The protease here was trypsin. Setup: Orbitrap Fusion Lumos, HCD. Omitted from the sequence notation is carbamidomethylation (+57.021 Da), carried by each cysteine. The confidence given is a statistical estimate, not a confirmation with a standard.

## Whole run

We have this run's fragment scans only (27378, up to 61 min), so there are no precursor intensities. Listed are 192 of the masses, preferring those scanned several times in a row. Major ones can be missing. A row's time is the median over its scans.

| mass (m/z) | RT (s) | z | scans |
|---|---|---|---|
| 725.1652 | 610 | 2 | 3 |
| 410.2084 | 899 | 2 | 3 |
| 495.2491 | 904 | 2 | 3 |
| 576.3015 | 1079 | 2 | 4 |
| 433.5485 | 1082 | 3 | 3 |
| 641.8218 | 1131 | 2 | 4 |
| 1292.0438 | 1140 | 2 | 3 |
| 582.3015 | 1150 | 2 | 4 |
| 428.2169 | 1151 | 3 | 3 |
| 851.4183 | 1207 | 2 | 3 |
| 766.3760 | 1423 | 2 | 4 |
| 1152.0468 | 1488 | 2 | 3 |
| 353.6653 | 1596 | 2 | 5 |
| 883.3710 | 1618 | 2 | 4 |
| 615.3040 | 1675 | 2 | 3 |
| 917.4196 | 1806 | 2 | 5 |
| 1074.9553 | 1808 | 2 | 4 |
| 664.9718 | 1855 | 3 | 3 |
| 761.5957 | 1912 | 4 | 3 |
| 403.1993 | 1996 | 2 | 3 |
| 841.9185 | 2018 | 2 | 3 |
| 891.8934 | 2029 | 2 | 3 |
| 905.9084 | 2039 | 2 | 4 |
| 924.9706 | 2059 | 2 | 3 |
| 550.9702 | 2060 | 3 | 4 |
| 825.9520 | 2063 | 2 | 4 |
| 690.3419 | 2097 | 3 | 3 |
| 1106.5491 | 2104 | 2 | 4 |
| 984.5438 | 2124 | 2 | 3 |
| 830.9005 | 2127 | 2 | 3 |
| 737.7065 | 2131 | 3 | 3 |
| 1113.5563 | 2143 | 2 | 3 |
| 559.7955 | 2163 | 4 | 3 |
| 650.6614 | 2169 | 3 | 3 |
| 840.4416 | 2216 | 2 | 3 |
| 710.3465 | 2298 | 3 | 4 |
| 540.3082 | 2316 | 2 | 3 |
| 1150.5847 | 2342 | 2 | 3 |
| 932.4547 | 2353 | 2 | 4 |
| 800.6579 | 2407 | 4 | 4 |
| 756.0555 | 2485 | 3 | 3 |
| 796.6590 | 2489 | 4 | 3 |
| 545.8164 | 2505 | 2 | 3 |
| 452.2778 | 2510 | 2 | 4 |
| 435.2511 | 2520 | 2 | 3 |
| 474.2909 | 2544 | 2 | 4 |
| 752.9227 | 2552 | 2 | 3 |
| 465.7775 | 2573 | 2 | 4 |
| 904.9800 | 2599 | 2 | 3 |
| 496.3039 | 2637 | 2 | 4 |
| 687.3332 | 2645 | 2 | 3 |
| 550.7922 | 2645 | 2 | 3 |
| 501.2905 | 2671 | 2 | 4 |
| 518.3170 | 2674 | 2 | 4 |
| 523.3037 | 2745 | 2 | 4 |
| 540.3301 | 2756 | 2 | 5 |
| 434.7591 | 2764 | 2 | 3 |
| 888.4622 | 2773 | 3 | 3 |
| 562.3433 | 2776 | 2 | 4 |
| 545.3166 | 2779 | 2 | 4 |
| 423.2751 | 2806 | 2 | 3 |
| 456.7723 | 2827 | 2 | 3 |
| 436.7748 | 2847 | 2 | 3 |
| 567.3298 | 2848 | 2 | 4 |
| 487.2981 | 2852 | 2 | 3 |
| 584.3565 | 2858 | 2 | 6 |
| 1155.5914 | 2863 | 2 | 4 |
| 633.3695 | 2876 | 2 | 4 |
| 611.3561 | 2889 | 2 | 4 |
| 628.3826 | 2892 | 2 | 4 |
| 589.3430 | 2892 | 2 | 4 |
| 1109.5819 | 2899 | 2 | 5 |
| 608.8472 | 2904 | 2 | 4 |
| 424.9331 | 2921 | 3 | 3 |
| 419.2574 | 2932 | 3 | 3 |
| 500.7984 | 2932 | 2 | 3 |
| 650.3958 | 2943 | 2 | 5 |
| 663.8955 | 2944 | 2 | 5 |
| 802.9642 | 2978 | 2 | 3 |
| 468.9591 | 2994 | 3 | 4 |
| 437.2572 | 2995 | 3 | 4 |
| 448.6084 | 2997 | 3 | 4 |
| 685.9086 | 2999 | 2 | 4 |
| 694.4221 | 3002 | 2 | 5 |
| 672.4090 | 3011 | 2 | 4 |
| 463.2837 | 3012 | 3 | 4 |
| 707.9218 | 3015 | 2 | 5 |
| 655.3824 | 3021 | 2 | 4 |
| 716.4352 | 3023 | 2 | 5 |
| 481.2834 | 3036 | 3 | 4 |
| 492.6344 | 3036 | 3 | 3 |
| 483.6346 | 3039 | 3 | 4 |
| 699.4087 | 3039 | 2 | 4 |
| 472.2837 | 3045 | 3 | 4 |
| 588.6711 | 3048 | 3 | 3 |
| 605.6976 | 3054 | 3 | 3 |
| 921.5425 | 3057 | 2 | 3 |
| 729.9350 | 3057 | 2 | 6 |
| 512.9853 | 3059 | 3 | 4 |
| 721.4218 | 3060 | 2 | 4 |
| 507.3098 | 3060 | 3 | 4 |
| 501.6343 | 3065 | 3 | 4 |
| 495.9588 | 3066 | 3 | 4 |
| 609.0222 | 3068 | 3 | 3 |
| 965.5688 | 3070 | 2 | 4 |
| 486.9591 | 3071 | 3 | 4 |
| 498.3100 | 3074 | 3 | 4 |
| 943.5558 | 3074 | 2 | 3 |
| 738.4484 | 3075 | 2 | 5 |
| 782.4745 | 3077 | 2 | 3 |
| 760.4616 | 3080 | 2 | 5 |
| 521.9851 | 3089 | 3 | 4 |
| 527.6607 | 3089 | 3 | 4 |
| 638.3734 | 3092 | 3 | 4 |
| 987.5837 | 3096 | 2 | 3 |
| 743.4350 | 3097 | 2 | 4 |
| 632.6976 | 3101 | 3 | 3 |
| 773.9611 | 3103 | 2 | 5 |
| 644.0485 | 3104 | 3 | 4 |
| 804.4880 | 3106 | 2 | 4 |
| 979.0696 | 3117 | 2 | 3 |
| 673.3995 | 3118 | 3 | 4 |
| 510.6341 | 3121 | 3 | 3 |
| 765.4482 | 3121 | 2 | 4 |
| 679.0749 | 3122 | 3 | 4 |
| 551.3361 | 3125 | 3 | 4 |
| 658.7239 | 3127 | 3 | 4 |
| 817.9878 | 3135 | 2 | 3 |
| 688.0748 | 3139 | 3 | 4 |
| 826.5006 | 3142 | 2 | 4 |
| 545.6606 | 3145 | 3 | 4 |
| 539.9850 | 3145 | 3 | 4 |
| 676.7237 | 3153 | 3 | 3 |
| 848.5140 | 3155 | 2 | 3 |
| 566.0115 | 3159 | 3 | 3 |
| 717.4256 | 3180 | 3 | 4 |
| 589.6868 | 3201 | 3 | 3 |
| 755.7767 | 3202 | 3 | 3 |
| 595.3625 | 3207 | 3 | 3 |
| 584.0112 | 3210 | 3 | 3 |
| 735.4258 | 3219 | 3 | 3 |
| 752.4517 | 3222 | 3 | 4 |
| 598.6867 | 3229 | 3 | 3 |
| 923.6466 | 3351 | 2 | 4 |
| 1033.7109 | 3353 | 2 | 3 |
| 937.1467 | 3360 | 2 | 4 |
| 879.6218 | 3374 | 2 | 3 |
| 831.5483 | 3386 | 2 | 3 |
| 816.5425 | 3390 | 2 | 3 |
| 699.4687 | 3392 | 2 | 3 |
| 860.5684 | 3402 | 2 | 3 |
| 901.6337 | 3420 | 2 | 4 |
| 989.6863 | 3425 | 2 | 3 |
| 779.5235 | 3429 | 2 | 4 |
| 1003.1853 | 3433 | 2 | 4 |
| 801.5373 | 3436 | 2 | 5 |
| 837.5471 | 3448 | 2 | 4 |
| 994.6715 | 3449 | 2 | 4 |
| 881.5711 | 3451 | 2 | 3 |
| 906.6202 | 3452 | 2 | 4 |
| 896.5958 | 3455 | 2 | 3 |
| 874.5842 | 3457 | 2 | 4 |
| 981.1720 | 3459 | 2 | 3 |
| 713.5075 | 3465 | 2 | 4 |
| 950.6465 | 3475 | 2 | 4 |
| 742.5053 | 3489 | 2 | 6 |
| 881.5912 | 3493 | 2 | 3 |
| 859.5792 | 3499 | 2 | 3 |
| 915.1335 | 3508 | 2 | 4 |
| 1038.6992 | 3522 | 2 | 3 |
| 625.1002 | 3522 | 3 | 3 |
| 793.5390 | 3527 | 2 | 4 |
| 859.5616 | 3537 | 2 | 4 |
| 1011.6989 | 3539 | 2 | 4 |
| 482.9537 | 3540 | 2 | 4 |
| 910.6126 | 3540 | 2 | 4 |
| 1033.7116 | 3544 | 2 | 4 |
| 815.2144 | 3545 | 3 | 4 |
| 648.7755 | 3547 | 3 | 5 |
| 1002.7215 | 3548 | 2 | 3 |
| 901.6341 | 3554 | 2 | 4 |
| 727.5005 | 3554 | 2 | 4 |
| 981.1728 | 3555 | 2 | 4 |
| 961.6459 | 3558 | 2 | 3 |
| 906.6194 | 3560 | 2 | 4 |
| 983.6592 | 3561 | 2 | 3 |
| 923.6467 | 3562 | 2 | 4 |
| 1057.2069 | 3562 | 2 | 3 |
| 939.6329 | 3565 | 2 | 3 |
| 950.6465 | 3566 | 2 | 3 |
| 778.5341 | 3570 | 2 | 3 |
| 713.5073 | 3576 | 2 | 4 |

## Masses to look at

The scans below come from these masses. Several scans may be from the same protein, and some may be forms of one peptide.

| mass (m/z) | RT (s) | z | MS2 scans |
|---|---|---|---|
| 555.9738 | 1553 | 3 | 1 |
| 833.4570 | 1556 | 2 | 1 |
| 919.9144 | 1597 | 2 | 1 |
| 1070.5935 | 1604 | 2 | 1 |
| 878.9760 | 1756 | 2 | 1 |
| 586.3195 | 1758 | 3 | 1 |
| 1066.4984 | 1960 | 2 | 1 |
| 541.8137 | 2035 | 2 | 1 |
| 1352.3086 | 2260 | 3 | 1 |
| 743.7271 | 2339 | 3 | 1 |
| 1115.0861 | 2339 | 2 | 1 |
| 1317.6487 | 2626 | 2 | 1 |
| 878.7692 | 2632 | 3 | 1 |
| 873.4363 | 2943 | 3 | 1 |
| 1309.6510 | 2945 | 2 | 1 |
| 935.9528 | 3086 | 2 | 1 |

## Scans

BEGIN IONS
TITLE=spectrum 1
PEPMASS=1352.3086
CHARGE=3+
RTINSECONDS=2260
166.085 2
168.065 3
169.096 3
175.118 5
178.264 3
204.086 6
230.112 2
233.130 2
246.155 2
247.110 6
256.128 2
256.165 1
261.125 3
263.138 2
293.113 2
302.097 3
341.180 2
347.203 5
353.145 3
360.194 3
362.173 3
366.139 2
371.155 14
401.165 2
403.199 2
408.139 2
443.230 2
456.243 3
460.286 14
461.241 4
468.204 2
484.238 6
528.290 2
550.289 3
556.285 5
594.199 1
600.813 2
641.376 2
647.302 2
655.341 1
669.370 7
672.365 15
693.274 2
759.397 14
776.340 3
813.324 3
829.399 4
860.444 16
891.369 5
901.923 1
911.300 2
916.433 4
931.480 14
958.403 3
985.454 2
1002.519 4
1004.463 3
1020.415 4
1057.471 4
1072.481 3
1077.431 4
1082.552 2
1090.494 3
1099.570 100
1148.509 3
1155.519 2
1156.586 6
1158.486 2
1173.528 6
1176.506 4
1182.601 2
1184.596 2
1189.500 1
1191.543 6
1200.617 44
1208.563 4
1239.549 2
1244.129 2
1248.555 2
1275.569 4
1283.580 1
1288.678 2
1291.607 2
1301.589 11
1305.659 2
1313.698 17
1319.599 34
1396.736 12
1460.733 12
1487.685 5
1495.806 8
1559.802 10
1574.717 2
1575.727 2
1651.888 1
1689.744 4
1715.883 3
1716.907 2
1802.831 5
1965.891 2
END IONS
Assigned peaks: 169.096 [internal PA], 175.118 [y1], 230.112 [internal TQ], 246.155 [y2], 256.128 [internal PAS], 256.165 [internal VVG], 263.138 [b2], 293.113 [internal YE], 302.097 [internal DEG], 341.180 [internal TPAA], 347.203 [y3], 371.155 [internal PASD], 401.165 [internal DEGV], 408.139 [internal YED], 443.230 [internal MITP], 460.286 [y4], 468.204 [internal GHLC], 484.238 [internal PASDI], 528.290 [a5], 550.289 [y11++], 556.285 [b5], 600.813 [y12++], 641.376 [a6], 647.302 [internal PASDIY], 655.341 [y6-NH3], 669.370 [b6], 672.365 [y6], 759.397 [y7], 829.399 [b7], 860.444 [y8], 901.923 [b17++], 916.433 [b8], 931.480 [y9], 985.454 [b9-H2O], 1002.519 [y10], 1072.481 [b10-H2O], 1082.552 [y11-NH3], 1090.494 [b10], 1099.570 [y11], 1173.528 [b11-H2O], 1182.601 [y12-H2O], 1191.543 [b11], 1200.617 [y12], 1291.607 [a12], 1301.589 [b12-H2O], 1313.698 [y13], 1319.599 [b12], 1487.685 [b14], 1574.717 [b15], 1575.727 [b15 M+1], 1689.744 [b16], 1802.831 [b17], 1965.891 [b18]
ID: YVVGHLCSSSTQPASDIYEDEGVIMITPAATSPDITAR isolated at M+3
Posterior probability: 90%

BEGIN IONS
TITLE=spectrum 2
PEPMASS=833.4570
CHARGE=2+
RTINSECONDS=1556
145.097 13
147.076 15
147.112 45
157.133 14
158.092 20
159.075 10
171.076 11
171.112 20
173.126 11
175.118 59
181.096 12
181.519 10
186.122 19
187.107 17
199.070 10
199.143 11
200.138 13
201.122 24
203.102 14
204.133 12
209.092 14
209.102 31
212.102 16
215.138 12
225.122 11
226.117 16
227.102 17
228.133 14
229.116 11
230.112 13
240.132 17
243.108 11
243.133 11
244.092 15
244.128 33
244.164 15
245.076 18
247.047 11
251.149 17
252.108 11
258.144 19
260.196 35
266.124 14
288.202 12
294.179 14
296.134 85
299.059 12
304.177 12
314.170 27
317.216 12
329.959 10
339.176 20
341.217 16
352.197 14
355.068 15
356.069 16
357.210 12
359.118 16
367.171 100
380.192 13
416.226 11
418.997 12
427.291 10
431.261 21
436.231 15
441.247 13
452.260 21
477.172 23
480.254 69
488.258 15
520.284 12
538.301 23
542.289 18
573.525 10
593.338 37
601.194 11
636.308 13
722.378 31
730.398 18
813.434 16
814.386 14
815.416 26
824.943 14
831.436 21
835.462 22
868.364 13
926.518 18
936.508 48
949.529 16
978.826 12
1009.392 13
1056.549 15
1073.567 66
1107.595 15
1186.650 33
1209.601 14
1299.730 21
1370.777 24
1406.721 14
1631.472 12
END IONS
Assigned peaks: 147.112 [y1], 159.075 [b2], 200.138 [internal NL-CO], 209.102 [internal HA], 215.138 [internal TL], 228.133 [internal NL], 251.149 [internal LH], 260.196 [y2], 266.124 [internal GHA], 296.134 [b3], 339.176 [a4], 352.197 [internal LHT], 357.210 [y3-NH3], 367.171 [b4], 416.226 [b8++], 431.261 [y4], 452.260 [a5], 480.254 [b5], 542.289 [y5-NH3], 593.338 [b6], 722.378 [y6], 730.398 [b7], 813.434 [b8-H2O], 824.943 [parent-NH3++], 831.436 [b8], 835.462 [y7], 926.518 [b9-H2O], 936.508 [y8], 1056.549 [y9-NH3], 1073.567 [y9], 1107.595 [b10], 1186.650 [y10], 1299.730 [y11], 1370.777 [y12], 1406.721 [b13]
ID: TGHALLHTLYQGNLK
Posterior probability: 99%

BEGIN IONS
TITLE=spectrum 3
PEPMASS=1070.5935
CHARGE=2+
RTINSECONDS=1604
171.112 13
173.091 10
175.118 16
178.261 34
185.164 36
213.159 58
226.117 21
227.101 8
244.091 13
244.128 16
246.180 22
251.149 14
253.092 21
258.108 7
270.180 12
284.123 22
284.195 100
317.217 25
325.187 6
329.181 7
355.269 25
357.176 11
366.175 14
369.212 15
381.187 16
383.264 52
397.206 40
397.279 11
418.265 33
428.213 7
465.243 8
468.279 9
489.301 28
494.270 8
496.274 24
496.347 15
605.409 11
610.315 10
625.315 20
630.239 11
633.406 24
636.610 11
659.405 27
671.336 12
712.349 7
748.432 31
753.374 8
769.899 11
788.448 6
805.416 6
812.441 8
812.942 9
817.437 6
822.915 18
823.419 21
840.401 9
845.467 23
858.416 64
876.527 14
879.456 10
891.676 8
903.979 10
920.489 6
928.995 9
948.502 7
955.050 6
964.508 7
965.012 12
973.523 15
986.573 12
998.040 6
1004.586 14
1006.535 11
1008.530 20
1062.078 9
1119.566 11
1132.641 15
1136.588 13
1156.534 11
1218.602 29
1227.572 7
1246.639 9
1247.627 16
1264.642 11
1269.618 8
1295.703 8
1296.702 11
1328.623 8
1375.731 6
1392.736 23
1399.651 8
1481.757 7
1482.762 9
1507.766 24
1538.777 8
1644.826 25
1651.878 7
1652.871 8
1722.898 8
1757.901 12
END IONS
Assigned peaks: -
ID: no peptide assigned

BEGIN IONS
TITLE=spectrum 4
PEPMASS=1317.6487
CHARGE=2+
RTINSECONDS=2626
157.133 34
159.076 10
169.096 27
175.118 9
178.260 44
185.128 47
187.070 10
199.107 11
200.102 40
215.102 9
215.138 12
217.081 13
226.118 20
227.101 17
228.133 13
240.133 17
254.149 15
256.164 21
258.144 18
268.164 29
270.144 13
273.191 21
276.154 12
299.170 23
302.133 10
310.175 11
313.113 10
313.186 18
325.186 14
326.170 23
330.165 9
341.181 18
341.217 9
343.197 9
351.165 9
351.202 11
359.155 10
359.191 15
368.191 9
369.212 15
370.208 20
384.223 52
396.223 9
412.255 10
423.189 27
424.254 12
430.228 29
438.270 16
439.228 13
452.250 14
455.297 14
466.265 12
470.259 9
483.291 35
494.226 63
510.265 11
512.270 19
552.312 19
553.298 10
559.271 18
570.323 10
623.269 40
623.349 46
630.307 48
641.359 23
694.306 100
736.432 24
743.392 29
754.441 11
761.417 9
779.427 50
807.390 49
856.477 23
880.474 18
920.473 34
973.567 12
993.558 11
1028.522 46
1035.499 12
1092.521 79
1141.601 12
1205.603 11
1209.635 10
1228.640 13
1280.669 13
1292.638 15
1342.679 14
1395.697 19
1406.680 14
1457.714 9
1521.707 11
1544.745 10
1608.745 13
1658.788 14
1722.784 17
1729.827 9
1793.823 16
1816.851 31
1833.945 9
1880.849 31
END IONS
Assigned peaks: 157.133 [a2], 159.076 [internal GT], 185.128 [b2], 200.102 [internal AQ], 215.138 [internal TI], 228.133 [internal QV], 256.164 [b3], 258.144 [y2-H2O], 276.154 [y2], 299.170 [internal AQV], 313.186 [internal IAQ], 359.191 [y3-CH4SO], 384.223 [b4], 412.255 [internal IAQV], 423.189 [y3], 430.228 [y4-CH4SO], 455.297 [a5], 466.265 [b5-NH3], 483.291 [b5], 494.226 [y4], 559.271 [y5-CH4SO], 623.269 [y5], 623.349 [b7-H2O], 630.307 [y6-CH4SO], 641.359 [b7], 694.306 [y6], 736.432 [b8-H2O], 743.392 [y7-CH4SO], 754.441 [b8], 807.390 [y7], 856.477 [y8-CH4SO], 920.473 [y8], 1028.522 [y10-CH4SO], 1035.499 [y9], 1092.521 [y10], 1141.601 [y11-CH4SO], 1205.603 [y11], 1228.640 [y12-CH4SO], 1292.638 [y12], 1342.679 [y13-CH4SO], 1406.680 [y13], 1457.714 [y14-CH4SO], 1521.707 [y14], 1544.745 [y15-CH4SO], 1608.745 [y15], 1658.788 [y16-CH4SO], 1722.784 [y16], 1729.827 [y17-CH4SO], 1793.823 [y17], 1816.851 [y18-CH4SO], 1880.849 [y18]
ID: AIAQVGTISANSDNSIGDIIAEAM[Oxidation]EK
Posterior probability: 99%

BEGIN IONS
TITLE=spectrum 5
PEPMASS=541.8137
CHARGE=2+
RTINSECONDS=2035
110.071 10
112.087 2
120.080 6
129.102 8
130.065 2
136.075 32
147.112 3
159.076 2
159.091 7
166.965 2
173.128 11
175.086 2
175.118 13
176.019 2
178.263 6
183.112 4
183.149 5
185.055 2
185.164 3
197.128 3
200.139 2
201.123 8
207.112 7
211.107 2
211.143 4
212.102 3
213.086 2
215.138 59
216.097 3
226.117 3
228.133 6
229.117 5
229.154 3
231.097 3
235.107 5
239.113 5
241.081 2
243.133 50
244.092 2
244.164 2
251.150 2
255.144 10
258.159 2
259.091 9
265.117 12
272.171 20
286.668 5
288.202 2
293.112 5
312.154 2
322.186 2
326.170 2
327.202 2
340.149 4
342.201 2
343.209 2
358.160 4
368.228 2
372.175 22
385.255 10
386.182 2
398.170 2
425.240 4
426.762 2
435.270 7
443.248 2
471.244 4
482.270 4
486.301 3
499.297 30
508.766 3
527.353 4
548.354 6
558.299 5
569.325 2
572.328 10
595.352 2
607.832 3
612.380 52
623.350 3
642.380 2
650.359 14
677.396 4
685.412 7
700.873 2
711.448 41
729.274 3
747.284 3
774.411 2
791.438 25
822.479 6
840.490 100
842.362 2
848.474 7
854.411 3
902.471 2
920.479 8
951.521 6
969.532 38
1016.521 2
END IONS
Assigned peaks: 112.087 [imm(R-NH3)], 175.118 [y1], 183.149 [internal LP-CO], 200.139 [internal LN-CO], 201.123 [internal EV-CO], 211.107 [internal EV-H2O], 211.143 [internal LP], 215.138 [a2], 228.133 [internal LN], 229.117 [internal EV], 231.097 [internal EE-CO], 241.081 [internal EE-H2O], 243.133 [b2], 255.144 [y2-NH3], 259.091 [internal EE], 272.171 [y2], 327.202 [internal VLN], 340.149 [internal EEV-H2O], 342.201 [internal EVL], 358.160 [internal EEV], 368.228 [y3-NH3], 372.175 [b3], 385.255 [y3], 443.248 [a4], 471.244 [b4], 482.270 [y4-NH3], 499.297 [y4], 595.352 [y5-NH3], 612.380 [y5], 711.448 [y6], 822.479 [y7-H2O], 840.490 [y7], 951.521 [y8-H2O], 969.532 [y8]
ID: IEEVLNLPR
Posterior probability: 99%

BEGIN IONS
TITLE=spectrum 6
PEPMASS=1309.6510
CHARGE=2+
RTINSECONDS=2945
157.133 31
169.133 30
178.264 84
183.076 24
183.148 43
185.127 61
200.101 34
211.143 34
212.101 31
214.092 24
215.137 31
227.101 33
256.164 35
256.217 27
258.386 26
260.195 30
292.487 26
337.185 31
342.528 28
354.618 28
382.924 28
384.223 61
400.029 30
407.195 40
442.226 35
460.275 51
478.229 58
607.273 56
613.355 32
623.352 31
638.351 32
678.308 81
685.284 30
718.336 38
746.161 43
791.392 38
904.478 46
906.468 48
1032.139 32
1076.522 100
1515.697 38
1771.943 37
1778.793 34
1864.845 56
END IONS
Relative to scan 4, this peptide measures about 16.00 Da lighter. The peaks in common include that scan's b2, b3 and b4. Shifted by that mass: scan 4's y3 to 407.195, y4 to 478.229, y5 to 607.273, y6 to 678.308, y7 to 791.392.
Assigned peaks: 157.133 [a2], 185.127 [b2], 256.164 [b3], 384.223 [b4], 407.195 [y3], 478.229 [y4], 607.273 [y5], 623.352 [b7-H2O], 678.308 [y6], 791.392 [y7], 904.478 [y8], 1076.522 [y10], 1864.845 [y18]
ID: AIAQVGTISANSDNSIGDIIAEAMEK
Posterior probability: 90%

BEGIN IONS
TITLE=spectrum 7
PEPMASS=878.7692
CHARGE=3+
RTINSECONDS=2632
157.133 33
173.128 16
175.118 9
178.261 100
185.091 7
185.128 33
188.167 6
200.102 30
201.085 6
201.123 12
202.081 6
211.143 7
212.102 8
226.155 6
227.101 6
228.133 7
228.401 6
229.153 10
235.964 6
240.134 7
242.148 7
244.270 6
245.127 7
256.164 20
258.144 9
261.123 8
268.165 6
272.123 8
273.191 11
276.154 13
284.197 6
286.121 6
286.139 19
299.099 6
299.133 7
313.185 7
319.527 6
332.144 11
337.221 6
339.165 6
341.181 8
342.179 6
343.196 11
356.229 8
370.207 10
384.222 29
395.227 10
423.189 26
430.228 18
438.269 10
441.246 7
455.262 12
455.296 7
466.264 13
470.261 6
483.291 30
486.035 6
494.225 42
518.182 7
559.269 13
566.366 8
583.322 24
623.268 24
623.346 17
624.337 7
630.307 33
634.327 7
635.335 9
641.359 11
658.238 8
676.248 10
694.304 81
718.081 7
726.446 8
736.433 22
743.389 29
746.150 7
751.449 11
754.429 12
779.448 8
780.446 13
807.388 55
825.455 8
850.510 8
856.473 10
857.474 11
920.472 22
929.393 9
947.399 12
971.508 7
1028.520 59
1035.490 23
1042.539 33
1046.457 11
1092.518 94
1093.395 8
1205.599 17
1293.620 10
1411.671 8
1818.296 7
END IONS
The same neutral mass as scan 4, at another charge and at about the same time. The peaks in common include that scan's y4, y5, y6, y7, y8, y9, y10 and y11.
Assigned peaks: 157.133 [a2], 173.128 [internal IS-CO], 185.128 [b2], 200.102 [internal AQ], 201.085 [internal AE], 201.123 [internal IS], 202.081 [internal NS], 228.133 [internal QV], 256.164 [b3], 258.144 [y2-H2O], 272.123 [internal AEA], 276.154 [y2], 286.139 [internal IGD], 313.185 [internal IAQ], 356.229 [a4], 384.222 [b4], 423.189 [y3], 430.228 [y4-CH4SO], 455.296 [a5], 466.264 [b5-NH3], 483.291 [b5], 494.225 [y4], 559.269 [y5-CH4SO], 623.268 [y5], 623.346 [b7-H2O], 624.337 [b7-NH3], 630.307 [y6-CH4SO], 641.359 [b7], 694.304 [y6], 736.433 [b8-H2O], 743.389 [y7-CH4SO], 807.388 [y7], 856.473 [y8-CH4SO], 857.474 [y8-CH4SO M+1], 920.472 [y8], 1028.520 [y10-CH4SO], 1035.490 [y9], 1092.518 [y10], 1205.599 [y11], 1411.671 [b15-H2O]
ID: AIAQVGTISANSDNSIGDIIAEAM[Oxidation]EK
Posterior probability: 99%

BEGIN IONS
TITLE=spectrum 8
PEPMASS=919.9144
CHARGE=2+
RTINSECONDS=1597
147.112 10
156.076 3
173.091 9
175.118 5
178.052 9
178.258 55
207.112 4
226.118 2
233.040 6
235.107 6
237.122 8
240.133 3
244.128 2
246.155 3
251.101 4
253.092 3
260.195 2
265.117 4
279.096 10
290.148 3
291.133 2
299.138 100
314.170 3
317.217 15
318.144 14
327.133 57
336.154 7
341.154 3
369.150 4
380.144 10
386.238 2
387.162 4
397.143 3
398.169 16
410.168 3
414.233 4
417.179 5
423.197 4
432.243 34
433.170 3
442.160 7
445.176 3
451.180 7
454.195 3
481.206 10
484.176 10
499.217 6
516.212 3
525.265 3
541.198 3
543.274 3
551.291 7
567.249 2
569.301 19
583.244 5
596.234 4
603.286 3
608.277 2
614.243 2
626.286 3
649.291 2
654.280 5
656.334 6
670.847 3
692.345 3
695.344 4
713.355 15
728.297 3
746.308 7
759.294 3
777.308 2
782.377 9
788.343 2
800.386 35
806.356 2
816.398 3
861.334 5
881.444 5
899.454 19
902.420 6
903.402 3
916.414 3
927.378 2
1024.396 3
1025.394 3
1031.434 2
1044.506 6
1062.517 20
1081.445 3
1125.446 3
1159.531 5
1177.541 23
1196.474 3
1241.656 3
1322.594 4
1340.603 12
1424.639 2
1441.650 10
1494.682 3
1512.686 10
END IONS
Assigned peaks: 147.112 [y1], 173.091 [internal AT], 207.112 [internal YA-CO], 226.118 [internal VSG-H2O], 235.107 [internal YA], 237.122 [internal TY-CO], 244.128 [internal VSG], 251.101 [internal YD-CO], 253.092 [internal HN[Deamidated]], 260.195 [y2], 265.117 [internal TY], 279.096 [internal YD], 299.138 [a2], 317.217 [y3], 318.144 [internal YAT-H2O], 327.133 [b2], 336.154 [internal YAT], 369.150 [internal SGSH], 380.144 [internal TYD], 397.143 [internal GSHN[Deamidated]], 398.169 [b3], 414.233 [y4-H2O], 423.197 [internal HN[Deamidated]GI], 432.243 [y4], 442.160 [internal YDY], 451.180 [internal ATYD], 481.206 [b4-H2O], 499.217 [b4], 569.301 [y5], 656.334 [y6], 695.344 [y7-H2O], 713.355 [y7], 759.294 [b6-H2O], 777.308 [b6], 782.377 [y8-H2O], 800.386 [y8], 881.444 [y9-H2O], 899.454 [y9], 1044.506 [y10-H2O], 1062.517 [y10], 1159.531 [y11-H2O], 1177.541 [y11], 1322.594 [y12-H2O], 1340.603 [y12], 1424.639 [y13-NH3], 1441.650 [y13], 1494.682 [y14-H2O], 1512.686 [y14]
ID: YYATYDYVSGSHN[Deamidated]GIK
Posterior probability: 99%

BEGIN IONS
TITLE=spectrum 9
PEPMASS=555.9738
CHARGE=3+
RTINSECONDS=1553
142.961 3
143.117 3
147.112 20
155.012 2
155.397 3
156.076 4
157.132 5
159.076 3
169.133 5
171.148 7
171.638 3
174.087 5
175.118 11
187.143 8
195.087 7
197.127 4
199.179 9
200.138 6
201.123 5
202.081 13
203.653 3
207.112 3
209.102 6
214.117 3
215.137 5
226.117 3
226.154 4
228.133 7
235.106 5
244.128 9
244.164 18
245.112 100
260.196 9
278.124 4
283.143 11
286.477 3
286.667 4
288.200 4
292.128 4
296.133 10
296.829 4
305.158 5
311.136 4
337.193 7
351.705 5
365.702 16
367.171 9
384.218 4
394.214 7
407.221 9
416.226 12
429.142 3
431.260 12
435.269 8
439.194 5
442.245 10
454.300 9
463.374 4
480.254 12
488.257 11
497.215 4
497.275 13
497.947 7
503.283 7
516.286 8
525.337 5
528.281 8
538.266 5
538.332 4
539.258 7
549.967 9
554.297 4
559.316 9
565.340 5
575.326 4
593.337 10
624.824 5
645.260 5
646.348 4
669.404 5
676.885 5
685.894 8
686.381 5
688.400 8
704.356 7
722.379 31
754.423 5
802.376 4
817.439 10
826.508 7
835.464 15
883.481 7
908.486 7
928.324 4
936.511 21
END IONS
The same neutral mass as scan 2, at another charge and at about the same time. The peaks in common include that scan's b6, b8++, y1, y2, y4, y6, y7 and y8.
Assigned peaks: 147.112 [y1], 159.076 [b2], 260.196 [y2], 278.124 [b3-H2O], 296.133 [b3], 365.702 [b7++], 367.171 [b4], 407.221 [b8-H2O++], 416.226 [b8++], 431.260 [y4], 435.269 [internal HALL], 480.254 [b5], 503.283 [y13+++], 528.281 [y9-H2O++], 549.967 [parent-H2O+++], 554.297 [b10++], 559.316 [y5], 565.340 [a6], 575.326 [b6-H2O], 593.337 [b6], 676.885 [y12-H2O++], 685.894 [y12++], 722.379 [y6], 754.423 [y13++], 835.464 [y7], 936.511 [y8]
ID: TGHALLHTLYQGNLK
Posterior probability: 99%

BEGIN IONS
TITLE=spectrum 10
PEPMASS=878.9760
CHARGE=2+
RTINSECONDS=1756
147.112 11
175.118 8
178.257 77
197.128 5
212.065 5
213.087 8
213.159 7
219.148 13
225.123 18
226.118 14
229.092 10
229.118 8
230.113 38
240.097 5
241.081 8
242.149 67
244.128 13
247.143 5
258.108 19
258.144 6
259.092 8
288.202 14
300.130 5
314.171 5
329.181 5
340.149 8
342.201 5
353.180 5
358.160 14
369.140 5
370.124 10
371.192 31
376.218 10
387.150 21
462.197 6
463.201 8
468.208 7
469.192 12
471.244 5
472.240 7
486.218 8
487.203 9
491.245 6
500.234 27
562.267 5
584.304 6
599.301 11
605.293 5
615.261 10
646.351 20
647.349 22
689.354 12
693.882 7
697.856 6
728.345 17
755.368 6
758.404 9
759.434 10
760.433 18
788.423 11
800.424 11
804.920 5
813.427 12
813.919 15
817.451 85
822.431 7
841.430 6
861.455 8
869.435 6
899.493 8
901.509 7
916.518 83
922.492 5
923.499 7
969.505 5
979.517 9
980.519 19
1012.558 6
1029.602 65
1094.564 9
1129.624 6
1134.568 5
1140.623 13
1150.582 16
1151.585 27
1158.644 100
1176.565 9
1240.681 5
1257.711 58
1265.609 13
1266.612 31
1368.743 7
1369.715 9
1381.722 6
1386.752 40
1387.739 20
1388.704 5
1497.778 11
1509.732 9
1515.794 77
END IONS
Assigned peaks: 147.112 [y1], 213.159 [internal IV], 225.123 [b2-NH3], 229.118 [internal EV], 230.113 [internal TQ], 240.097 [internal QE-H2O], 241.081 [internal EE-H2O], 242.149 [b2], 258.108 [internal QE], 258.144 [y2-NH3], 259.092 [internal EE], 340.149 [internal EEV-H2O], 342.201 [internal VEI], 353.180 [b3-H2O], 358.160 [internal EEV], 369.140 [internal QEE-H2O], 371.192 [b3], 376.218 [y3], 387.150 [internal QEE], 471.244 [internal EVEI], 472.240 [a4], 486.218 [internal QEEV], 487.203 [internal EEVE], 491.245 [y4], 500.234 [b4], 599.301 [b5], 647.349 [y5], 693.882 [y12++], 728.345 [b6], 758.404 [y13++], 760.433 [y6], 800.424 [y7-NH3], 813.427 [y14-H2O++], 813.919 [y14-NH3++], 817.451 [y7], 822.431 [y14++], 841.430 [b7], 899.493 [y8-NH3], 916.518 [y8], 922.492 [b8-H2O], 1029.602 [y9], 1158.644 [y10], 1240.681 [y11-NH3], 1257.711 [y11], 1368.743 [y12-H2O], 1381.722 [b12], 1386.752 [y12], 1497.778 [y13-H2O], 1515.794 [y13]
ID: IQEEVEIVGLRDTQK
Posterior probability: 99%

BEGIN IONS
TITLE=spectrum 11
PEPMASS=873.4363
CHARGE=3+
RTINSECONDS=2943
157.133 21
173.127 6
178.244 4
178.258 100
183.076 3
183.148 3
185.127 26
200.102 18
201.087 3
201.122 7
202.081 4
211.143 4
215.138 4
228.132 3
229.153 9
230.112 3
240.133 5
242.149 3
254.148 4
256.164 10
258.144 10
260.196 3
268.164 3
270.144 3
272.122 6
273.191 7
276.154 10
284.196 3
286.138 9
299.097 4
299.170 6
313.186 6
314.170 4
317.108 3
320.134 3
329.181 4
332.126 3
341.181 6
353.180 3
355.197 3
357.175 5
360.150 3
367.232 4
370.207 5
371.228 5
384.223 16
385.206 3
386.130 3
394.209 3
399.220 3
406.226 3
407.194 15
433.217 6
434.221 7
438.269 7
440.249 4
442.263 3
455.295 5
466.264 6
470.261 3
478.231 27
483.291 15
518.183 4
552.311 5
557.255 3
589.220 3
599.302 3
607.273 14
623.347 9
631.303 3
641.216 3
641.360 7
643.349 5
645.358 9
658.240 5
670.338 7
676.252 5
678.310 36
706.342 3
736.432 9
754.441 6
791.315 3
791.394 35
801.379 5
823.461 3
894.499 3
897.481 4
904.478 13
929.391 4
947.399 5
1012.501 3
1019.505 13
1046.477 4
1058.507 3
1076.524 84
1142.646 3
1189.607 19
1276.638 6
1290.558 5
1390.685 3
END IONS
Same neutral mass as scan 6, at another charge and at about the same time. Recurring here: that scan's b4, y3, y4, y5, y6, y7, y8 and y10.
Assigned peaks: 157.133 [a2], 173.127 [internal IS-CO], 183.076 [internal AE-H2O], 185.127 [b2], 200.102 [internal AQ], 201.087 [internal AE], 201.122 [internal IS], 202.081 [internal NS], 215.138 [internal TI], 228.132 [internal QV], 256.164 [b3], 258.144 [y2-H2O], 272.122 [internal AEA], 276.154 [y2], 286.138 [internal IGD], 299.097 [internal NSD-H2O], 299.170 [internal AQV], 313.186 [internal IAQ], 314.170 [internal IAE], 317.108 [internal NSD], 332.126 [internal EAM], 360.150 [internal SANS], 371.228 [internal VGTI], 384.223 [b4], 385.206 [internal IAEA], 399.220 [internal IGDI], 407.194 [y3], 455.295 [a5], 466.264 [b5-NH3], 478.231 [y4], 483.291 [b5], 607.273 [y5], 623.347 [b7-H2O], 641.360 [b7], 678.310 [y6], 736.432 [b8-H2O], 754.441 [b8], 791.394 [y7], 823.461 [b9-H2O], 894.499 [b10-H2O], 904.478 [y8], 1019.505 [y9], 1058.507 [y10-H2O], 1076.524 [y10], 1189.607 [y11], 1276.638 [y12], 1390.685 [y13]
ID: AIAQVGTISANSDNSIGDIIAEAMEK
Posterior probability: 99%

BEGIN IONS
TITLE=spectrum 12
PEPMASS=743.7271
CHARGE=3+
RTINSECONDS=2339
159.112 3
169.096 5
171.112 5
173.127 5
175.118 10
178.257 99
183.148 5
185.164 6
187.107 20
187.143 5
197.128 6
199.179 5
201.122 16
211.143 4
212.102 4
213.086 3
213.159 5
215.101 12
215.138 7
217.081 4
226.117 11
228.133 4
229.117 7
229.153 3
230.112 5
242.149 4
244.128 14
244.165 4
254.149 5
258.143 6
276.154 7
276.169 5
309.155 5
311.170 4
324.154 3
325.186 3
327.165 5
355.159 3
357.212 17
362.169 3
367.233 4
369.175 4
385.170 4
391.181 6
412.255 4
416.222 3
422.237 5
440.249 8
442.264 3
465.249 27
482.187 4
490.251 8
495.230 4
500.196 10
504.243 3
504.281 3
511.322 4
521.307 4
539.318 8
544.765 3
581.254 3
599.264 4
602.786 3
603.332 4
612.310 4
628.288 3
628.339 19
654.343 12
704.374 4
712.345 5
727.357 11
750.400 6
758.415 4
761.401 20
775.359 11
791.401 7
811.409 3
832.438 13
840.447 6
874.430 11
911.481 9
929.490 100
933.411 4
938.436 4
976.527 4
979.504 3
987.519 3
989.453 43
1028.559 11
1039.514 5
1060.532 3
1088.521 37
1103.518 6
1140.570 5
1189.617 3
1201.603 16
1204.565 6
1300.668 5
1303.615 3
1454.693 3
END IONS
Assigned peaks: 169.096 [internal PA], 185.164 [internal VI-CO], 187.107 [a2], 187.143 [internal TL-CO], 197.128 [internal VP], 212.102 [internal AGT-H2O], 213.159 [internal VI], 215.101 [b2], 215.138 [internal TL], 226.117 [internal PAG], 230.112 [internal AGT], 258.143 [y2-H2O], 276.154 [y2], 276.169 [internal FK], 325.186 [internal VPAG], 327.165 [internal PAGT], 362.169 [b3], 385.170 [internal PGTE], 391.181 [y3], 440.249 [internal PAGTL], 465.249 [y9++], 490.251 [y4], 495.230 [b9++], 500.196 [internal PGTED], 539.318 [internal PAGTLV], 544.765 [b10++], 599.264 [internal PGTEDV], 603.332 [y5], 704.374 [y6], 761.401 [y7], 832.438 [y8], 874.430 [b8], 911.481 [y9-H2O], 929.490 [y9], 989.453 [b9], 1028.559 [y10], 1060.532 [a10], 1088.521 [b10], 1201.603 [b11], 1300.668 [b12]
ID: DVFKPGTEDVIVPAGTLVDEK
Posterior probability: 99%
Probably co-isolated: DLYANTVLSGGTTM[Oxidation]YPGIADR, 3+, precursor 744.36. Ions: 175.118 [y1], 229.117 [b2], 628.339 [y6], 791.401 [y7], 938.436 [y8], 1454.693 [y14]

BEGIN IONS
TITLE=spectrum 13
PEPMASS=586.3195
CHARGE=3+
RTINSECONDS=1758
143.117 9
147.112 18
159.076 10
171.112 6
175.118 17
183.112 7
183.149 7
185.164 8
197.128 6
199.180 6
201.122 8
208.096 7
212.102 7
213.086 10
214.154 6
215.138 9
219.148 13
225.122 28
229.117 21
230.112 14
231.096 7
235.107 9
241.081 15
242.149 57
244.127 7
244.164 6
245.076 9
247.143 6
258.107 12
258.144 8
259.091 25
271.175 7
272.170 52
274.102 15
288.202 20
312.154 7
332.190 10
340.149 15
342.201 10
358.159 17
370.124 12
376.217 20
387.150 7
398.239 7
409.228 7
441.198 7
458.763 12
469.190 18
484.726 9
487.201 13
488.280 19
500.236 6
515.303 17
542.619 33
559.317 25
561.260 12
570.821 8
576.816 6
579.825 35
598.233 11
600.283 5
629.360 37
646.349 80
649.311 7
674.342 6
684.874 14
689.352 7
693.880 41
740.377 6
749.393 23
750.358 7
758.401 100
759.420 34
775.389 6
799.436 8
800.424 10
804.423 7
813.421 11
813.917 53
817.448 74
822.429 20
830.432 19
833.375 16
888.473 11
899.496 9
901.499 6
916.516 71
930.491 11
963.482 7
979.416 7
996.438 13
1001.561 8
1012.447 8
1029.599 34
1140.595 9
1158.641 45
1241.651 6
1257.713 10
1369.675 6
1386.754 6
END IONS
Same neutral mass as scan 10, at another charge and at about the same time. Shared peaks include scan 10's y8, y9, y10, y11, y12, y12++, y13++ and y14++.
Assigned peaks: 143.117 [internal GL-CO], 147.112 [y1], 171.112 [internal GL], 201.122 [internal EV-CO], 212.102 [internal TQ-H2O], 214.154 [a2], 225.122 [b2-NH3], 229.117 [internal EV], 230.112 [internal TQ], 231.096 [internal EE-CO], 241.081 [internal EE-H2O], 242.149 [b2], 258.107 [internal QE], 258.144 [y2-NH3], 259.091 [internal EE], 340.149 [internal EEV-H2O], 342.201 [internal VEI], 358.159 [internal EEV], 376.217 [y3], 387.150 [internal QEE], 409.228 [y7++], 458.763 [y8++], 487.201 [internal EEVE], 500.236 [b4], 515.303 [y9++], 570.821 [y10-H2O++], 579.825 [y10++], 629.360 [y11++], 684.874 [y12-H2O++], 693.880 [y12++], 749.393 [y13-H2O++], 758.401 [y13++], 799.436 [y7-H2O], 800.424 [y7-NH3], 813.421 [y14-H2O++], 813.917 [y14-NH3++], 817.448 [y7], 822.429 [y14++], 899.496 [y8-NH3], 916.516 [y8], 1029.599 [y9], 1158.641 [y10], 1257.713 [y11], 1386.754 [y12]
ID: IQEEVEIVGLRDTQK
Posterior probability: 99%

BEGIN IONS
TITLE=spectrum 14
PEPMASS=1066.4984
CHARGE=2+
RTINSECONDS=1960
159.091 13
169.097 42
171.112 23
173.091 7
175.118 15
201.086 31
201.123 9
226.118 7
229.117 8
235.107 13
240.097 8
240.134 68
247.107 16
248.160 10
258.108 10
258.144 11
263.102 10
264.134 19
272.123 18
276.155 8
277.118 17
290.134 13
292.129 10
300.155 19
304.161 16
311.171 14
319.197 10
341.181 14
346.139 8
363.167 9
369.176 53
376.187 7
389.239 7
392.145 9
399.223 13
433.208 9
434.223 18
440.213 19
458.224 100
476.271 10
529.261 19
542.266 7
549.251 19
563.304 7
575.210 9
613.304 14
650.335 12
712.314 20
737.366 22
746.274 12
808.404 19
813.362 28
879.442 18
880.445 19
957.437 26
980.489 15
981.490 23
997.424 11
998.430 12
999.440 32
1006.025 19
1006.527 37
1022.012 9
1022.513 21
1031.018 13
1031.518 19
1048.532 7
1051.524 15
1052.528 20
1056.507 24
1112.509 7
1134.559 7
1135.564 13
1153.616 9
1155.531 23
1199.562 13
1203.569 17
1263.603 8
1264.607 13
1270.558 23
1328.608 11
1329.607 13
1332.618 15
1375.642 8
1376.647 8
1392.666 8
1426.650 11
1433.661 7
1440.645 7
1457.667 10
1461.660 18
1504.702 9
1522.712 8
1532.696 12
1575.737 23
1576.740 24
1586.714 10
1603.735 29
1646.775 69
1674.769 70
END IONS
Assigned peaks: 201.086 [y2-H2O], 240.134 [internal AAP], 272.123 [y3-H2O], 290.134 [y3], 311.171 [internal AAAP], 369.176 [internal PAAE], 376.187 [internal EVF], 440.213 [y5-H2O], 458.224 [y5], 529.261 [y6], 542.266 [b5], 613.304 [b6], 957.437 [b10], 1056.507 [b11], 1203.569 [b12], 1332.618 [b13], 1433.661 [a14], 1461.660 [b14], 1504.702 [a15], 1532.696 [b15], 1575.737 [a16], 1576.740 [a16 M+1], 1586.714 [b16-NH3], 1603.735 [b16], 1646.775 [a17], 1674.769 [b17]
ID: GRN[Deamidated]NVAGGTEVFEEAAAPAAEA
Posterior probability: 50%
Other possibilities: GRNN[Deamidated]VAGGTEVFEEAAAPAAEA (prob. 45%)
The doubt is over which residue is modified.

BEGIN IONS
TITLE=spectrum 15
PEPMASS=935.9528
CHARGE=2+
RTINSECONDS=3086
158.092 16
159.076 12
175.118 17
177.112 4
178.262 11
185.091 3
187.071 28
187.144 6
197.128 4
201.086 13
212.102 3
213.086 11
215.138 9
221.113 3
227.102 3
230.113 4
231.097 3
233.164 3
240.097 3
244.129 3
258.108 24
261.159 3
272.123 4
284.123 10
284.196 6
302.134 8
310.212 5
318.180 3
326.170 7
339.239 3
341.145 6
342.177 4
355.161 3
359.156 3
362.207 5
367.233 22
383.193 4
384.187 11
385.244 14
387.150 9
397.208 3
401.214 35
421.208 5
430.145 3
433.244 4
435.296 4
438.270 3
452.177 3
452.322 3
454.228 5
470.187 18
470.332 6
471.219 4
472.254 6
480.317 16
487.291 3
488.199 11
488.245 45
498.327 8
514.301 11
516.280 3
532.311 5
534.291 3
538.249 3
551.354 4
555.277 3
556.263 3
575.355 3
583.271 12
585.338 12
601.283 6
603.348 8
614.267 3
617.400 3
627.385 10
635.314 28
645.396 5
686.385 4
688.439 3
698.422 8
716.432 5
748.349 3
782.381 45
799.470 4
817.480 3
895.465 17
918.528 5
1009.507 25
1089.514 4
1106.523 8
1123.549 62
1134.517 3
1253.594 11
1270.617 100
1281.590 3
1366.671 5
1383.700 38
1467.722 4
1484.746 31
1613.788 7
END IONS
Assigned peaks: 158.092 [y1-NH3], 159.076 [a2], 175.118 [y1], 185.091 [internal SP], 187.071 [b2], 187.144 [internal TL-CO], 197.128 [internal TL-H2O], 201.086 [internal AE], 213.086 [internal ET-H2O], 215.138 [internal TL], 227.102 [internal PE], 230.113 [a3], 231.097 [internal ET], 233.164 [internal LF-CO], 240.097 [b3-H2O], 258.108 [b3], 261.159 [internal LF], 272.123 [internal AAE], 284.123 [internal AET-H2O], 302.134 [internal AET], 342.177 [internal NNL], 359.156 [a4], 362.207 [internal TLF], 384.187 [y3-NH3], 387.150 [b4], 401.214 [y3], 470.187 [b5-H2O], 471.219 [y4-NH3], 488.199 [b5], 488.245 [y4], 583.271 [b6-H2O], 601.283 [b6], 635.314 [y5], 748.349 [b7], 782.381 [y6], 895.465 [y7], 1009.507 [y8], 1089.514 [b10], 1106.523 [y9-NH3], 1123.549 [y9], 1253.594 [y10-NH3], 1270.617 [y10], 1366.671 [y11-NH3], 1383.700 [y11], 1467.722 [y12-NH3], 1484.746 [y12], 1613.788 [y13]
ID: DAAETLFNNLFFSPER
Posterior probability: 99%

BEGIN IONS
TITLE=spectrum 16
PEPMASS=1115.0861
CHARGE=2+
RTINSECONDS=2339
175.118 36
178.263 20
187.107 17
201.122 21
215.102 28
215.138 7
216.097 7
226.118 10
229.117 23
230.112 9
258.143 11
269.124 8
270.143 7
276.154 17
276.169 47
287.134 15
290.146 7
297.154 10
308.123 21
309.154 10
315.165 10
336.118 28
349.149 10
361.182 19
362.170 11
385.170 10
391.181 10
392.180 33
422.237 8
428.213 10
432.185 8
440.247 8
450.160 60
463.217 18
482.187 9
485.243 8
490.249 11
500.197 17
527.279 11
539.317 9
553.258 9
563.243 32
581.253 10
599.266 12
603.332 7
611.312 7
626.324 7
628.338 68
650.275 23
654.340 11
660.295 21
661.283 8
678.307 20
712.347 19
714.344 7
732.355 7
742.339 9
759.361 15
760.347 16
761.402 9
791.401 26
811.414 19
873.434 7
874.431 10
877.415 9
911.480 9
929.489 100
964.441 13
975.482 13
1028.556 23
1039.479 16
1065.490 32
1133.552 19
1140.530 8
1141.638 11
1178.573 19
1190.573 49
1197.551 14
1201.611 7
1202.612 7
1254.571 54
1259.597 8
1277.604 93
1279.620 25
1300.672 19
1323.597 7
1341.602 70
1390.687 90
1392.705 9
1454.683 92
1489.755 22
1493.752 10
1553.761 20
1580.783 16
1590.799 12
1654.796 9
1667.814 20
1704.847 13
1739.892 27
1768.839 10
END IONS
Same neutral mass as scan 12, at another charge and at about the same time. Shared peaks include scan 12's b12, y2, y3, y4, y5, y7, y9 and y10.
Assigned peaks: 187.107 [a2], 215.102 [b2], 258.143 [y2-H2O], 276.154 [y2], 362.170 [b3], 391.181 [y3], 490.249 [y4], 603.332 [y5], 626.324 [b6-H2O], 761.402 [y7], 874.431 [b8], 911.480 [y9-H2O], 929.489 [y9], 1028.556 [y10], 1141.638 [y11], 1201.611 [b11], 1202.612 [b11 M+1], 1300.672 [b12]
ID: DVFKPGTEDVIVPAGTLVDEK
Posterior probability: 99%
Probably co-isolated: DLYANTVLSGGTTM[Oxidation]YPGIADR, 2+, precursor 1116.04. Ions: 175.118 [y1], 229.117 [b2], 290.146 [y2], 361.182 [y3], 392.180 [b3], 463.217 [b4], 628.338 [y6], 678.307 [b6], 791.401 [y7], 1039.479 [y9], 1140.530 [y10], 1197.551 [y11], 1254.571 [y12], 1341.602 [y13], 1454.683 [y14], 1553.761 [y15], 1654.796 [y16], 1768.839 [y17]

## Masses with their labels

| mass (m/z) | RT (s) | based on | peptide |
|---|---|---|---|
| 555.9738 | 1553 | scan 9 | TGHALLHTLYQGNLK |
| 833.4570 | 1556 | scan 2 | TGHALLHTLYQGNLK |
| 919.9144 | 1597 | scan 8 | YYATYDYVSGSHN[Deamidated]GIK |
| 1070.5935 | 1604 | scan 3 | unassigned |
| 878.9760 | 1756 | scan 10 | IQEEVEIVGLRDTQK |
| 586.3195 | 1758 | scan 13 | IQEEVEIVGLRDTQK |
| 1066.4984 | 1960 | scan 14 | GRN[Deamidated]NVAGGTEVFEEAAAPAAEA (site uncertain) |
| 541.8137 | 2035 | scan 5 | IEEVLNLPR |
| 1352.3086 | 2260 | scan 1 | YVVGHLCSSSTQPASDIYEDEGVIMITPAATSPDITAR isolated at M+3 |
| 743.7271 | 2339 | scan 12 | DVFKPGTEDVIVPAGTLVDEK |
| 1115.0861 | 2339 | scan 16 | DVFKPGTEDVIVPAGTLVDEK |
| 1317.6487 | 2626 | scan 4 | AIAQVGTISANSDNSIGDIIAEAM[Oxidation]EK |
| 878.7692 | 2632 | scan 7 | AIAQVGTISANSDNSIGDIIAEAM[Oxidation]EK |
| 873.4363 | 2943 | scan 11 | AIAQVGTISANSDNSIGDIIAEAMEK |
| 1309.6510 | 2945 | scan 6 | AIAQVGTISANSDNSIGDIIAEAMEK |
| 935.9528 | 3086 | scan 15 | DAAETLFNNLFFSPER |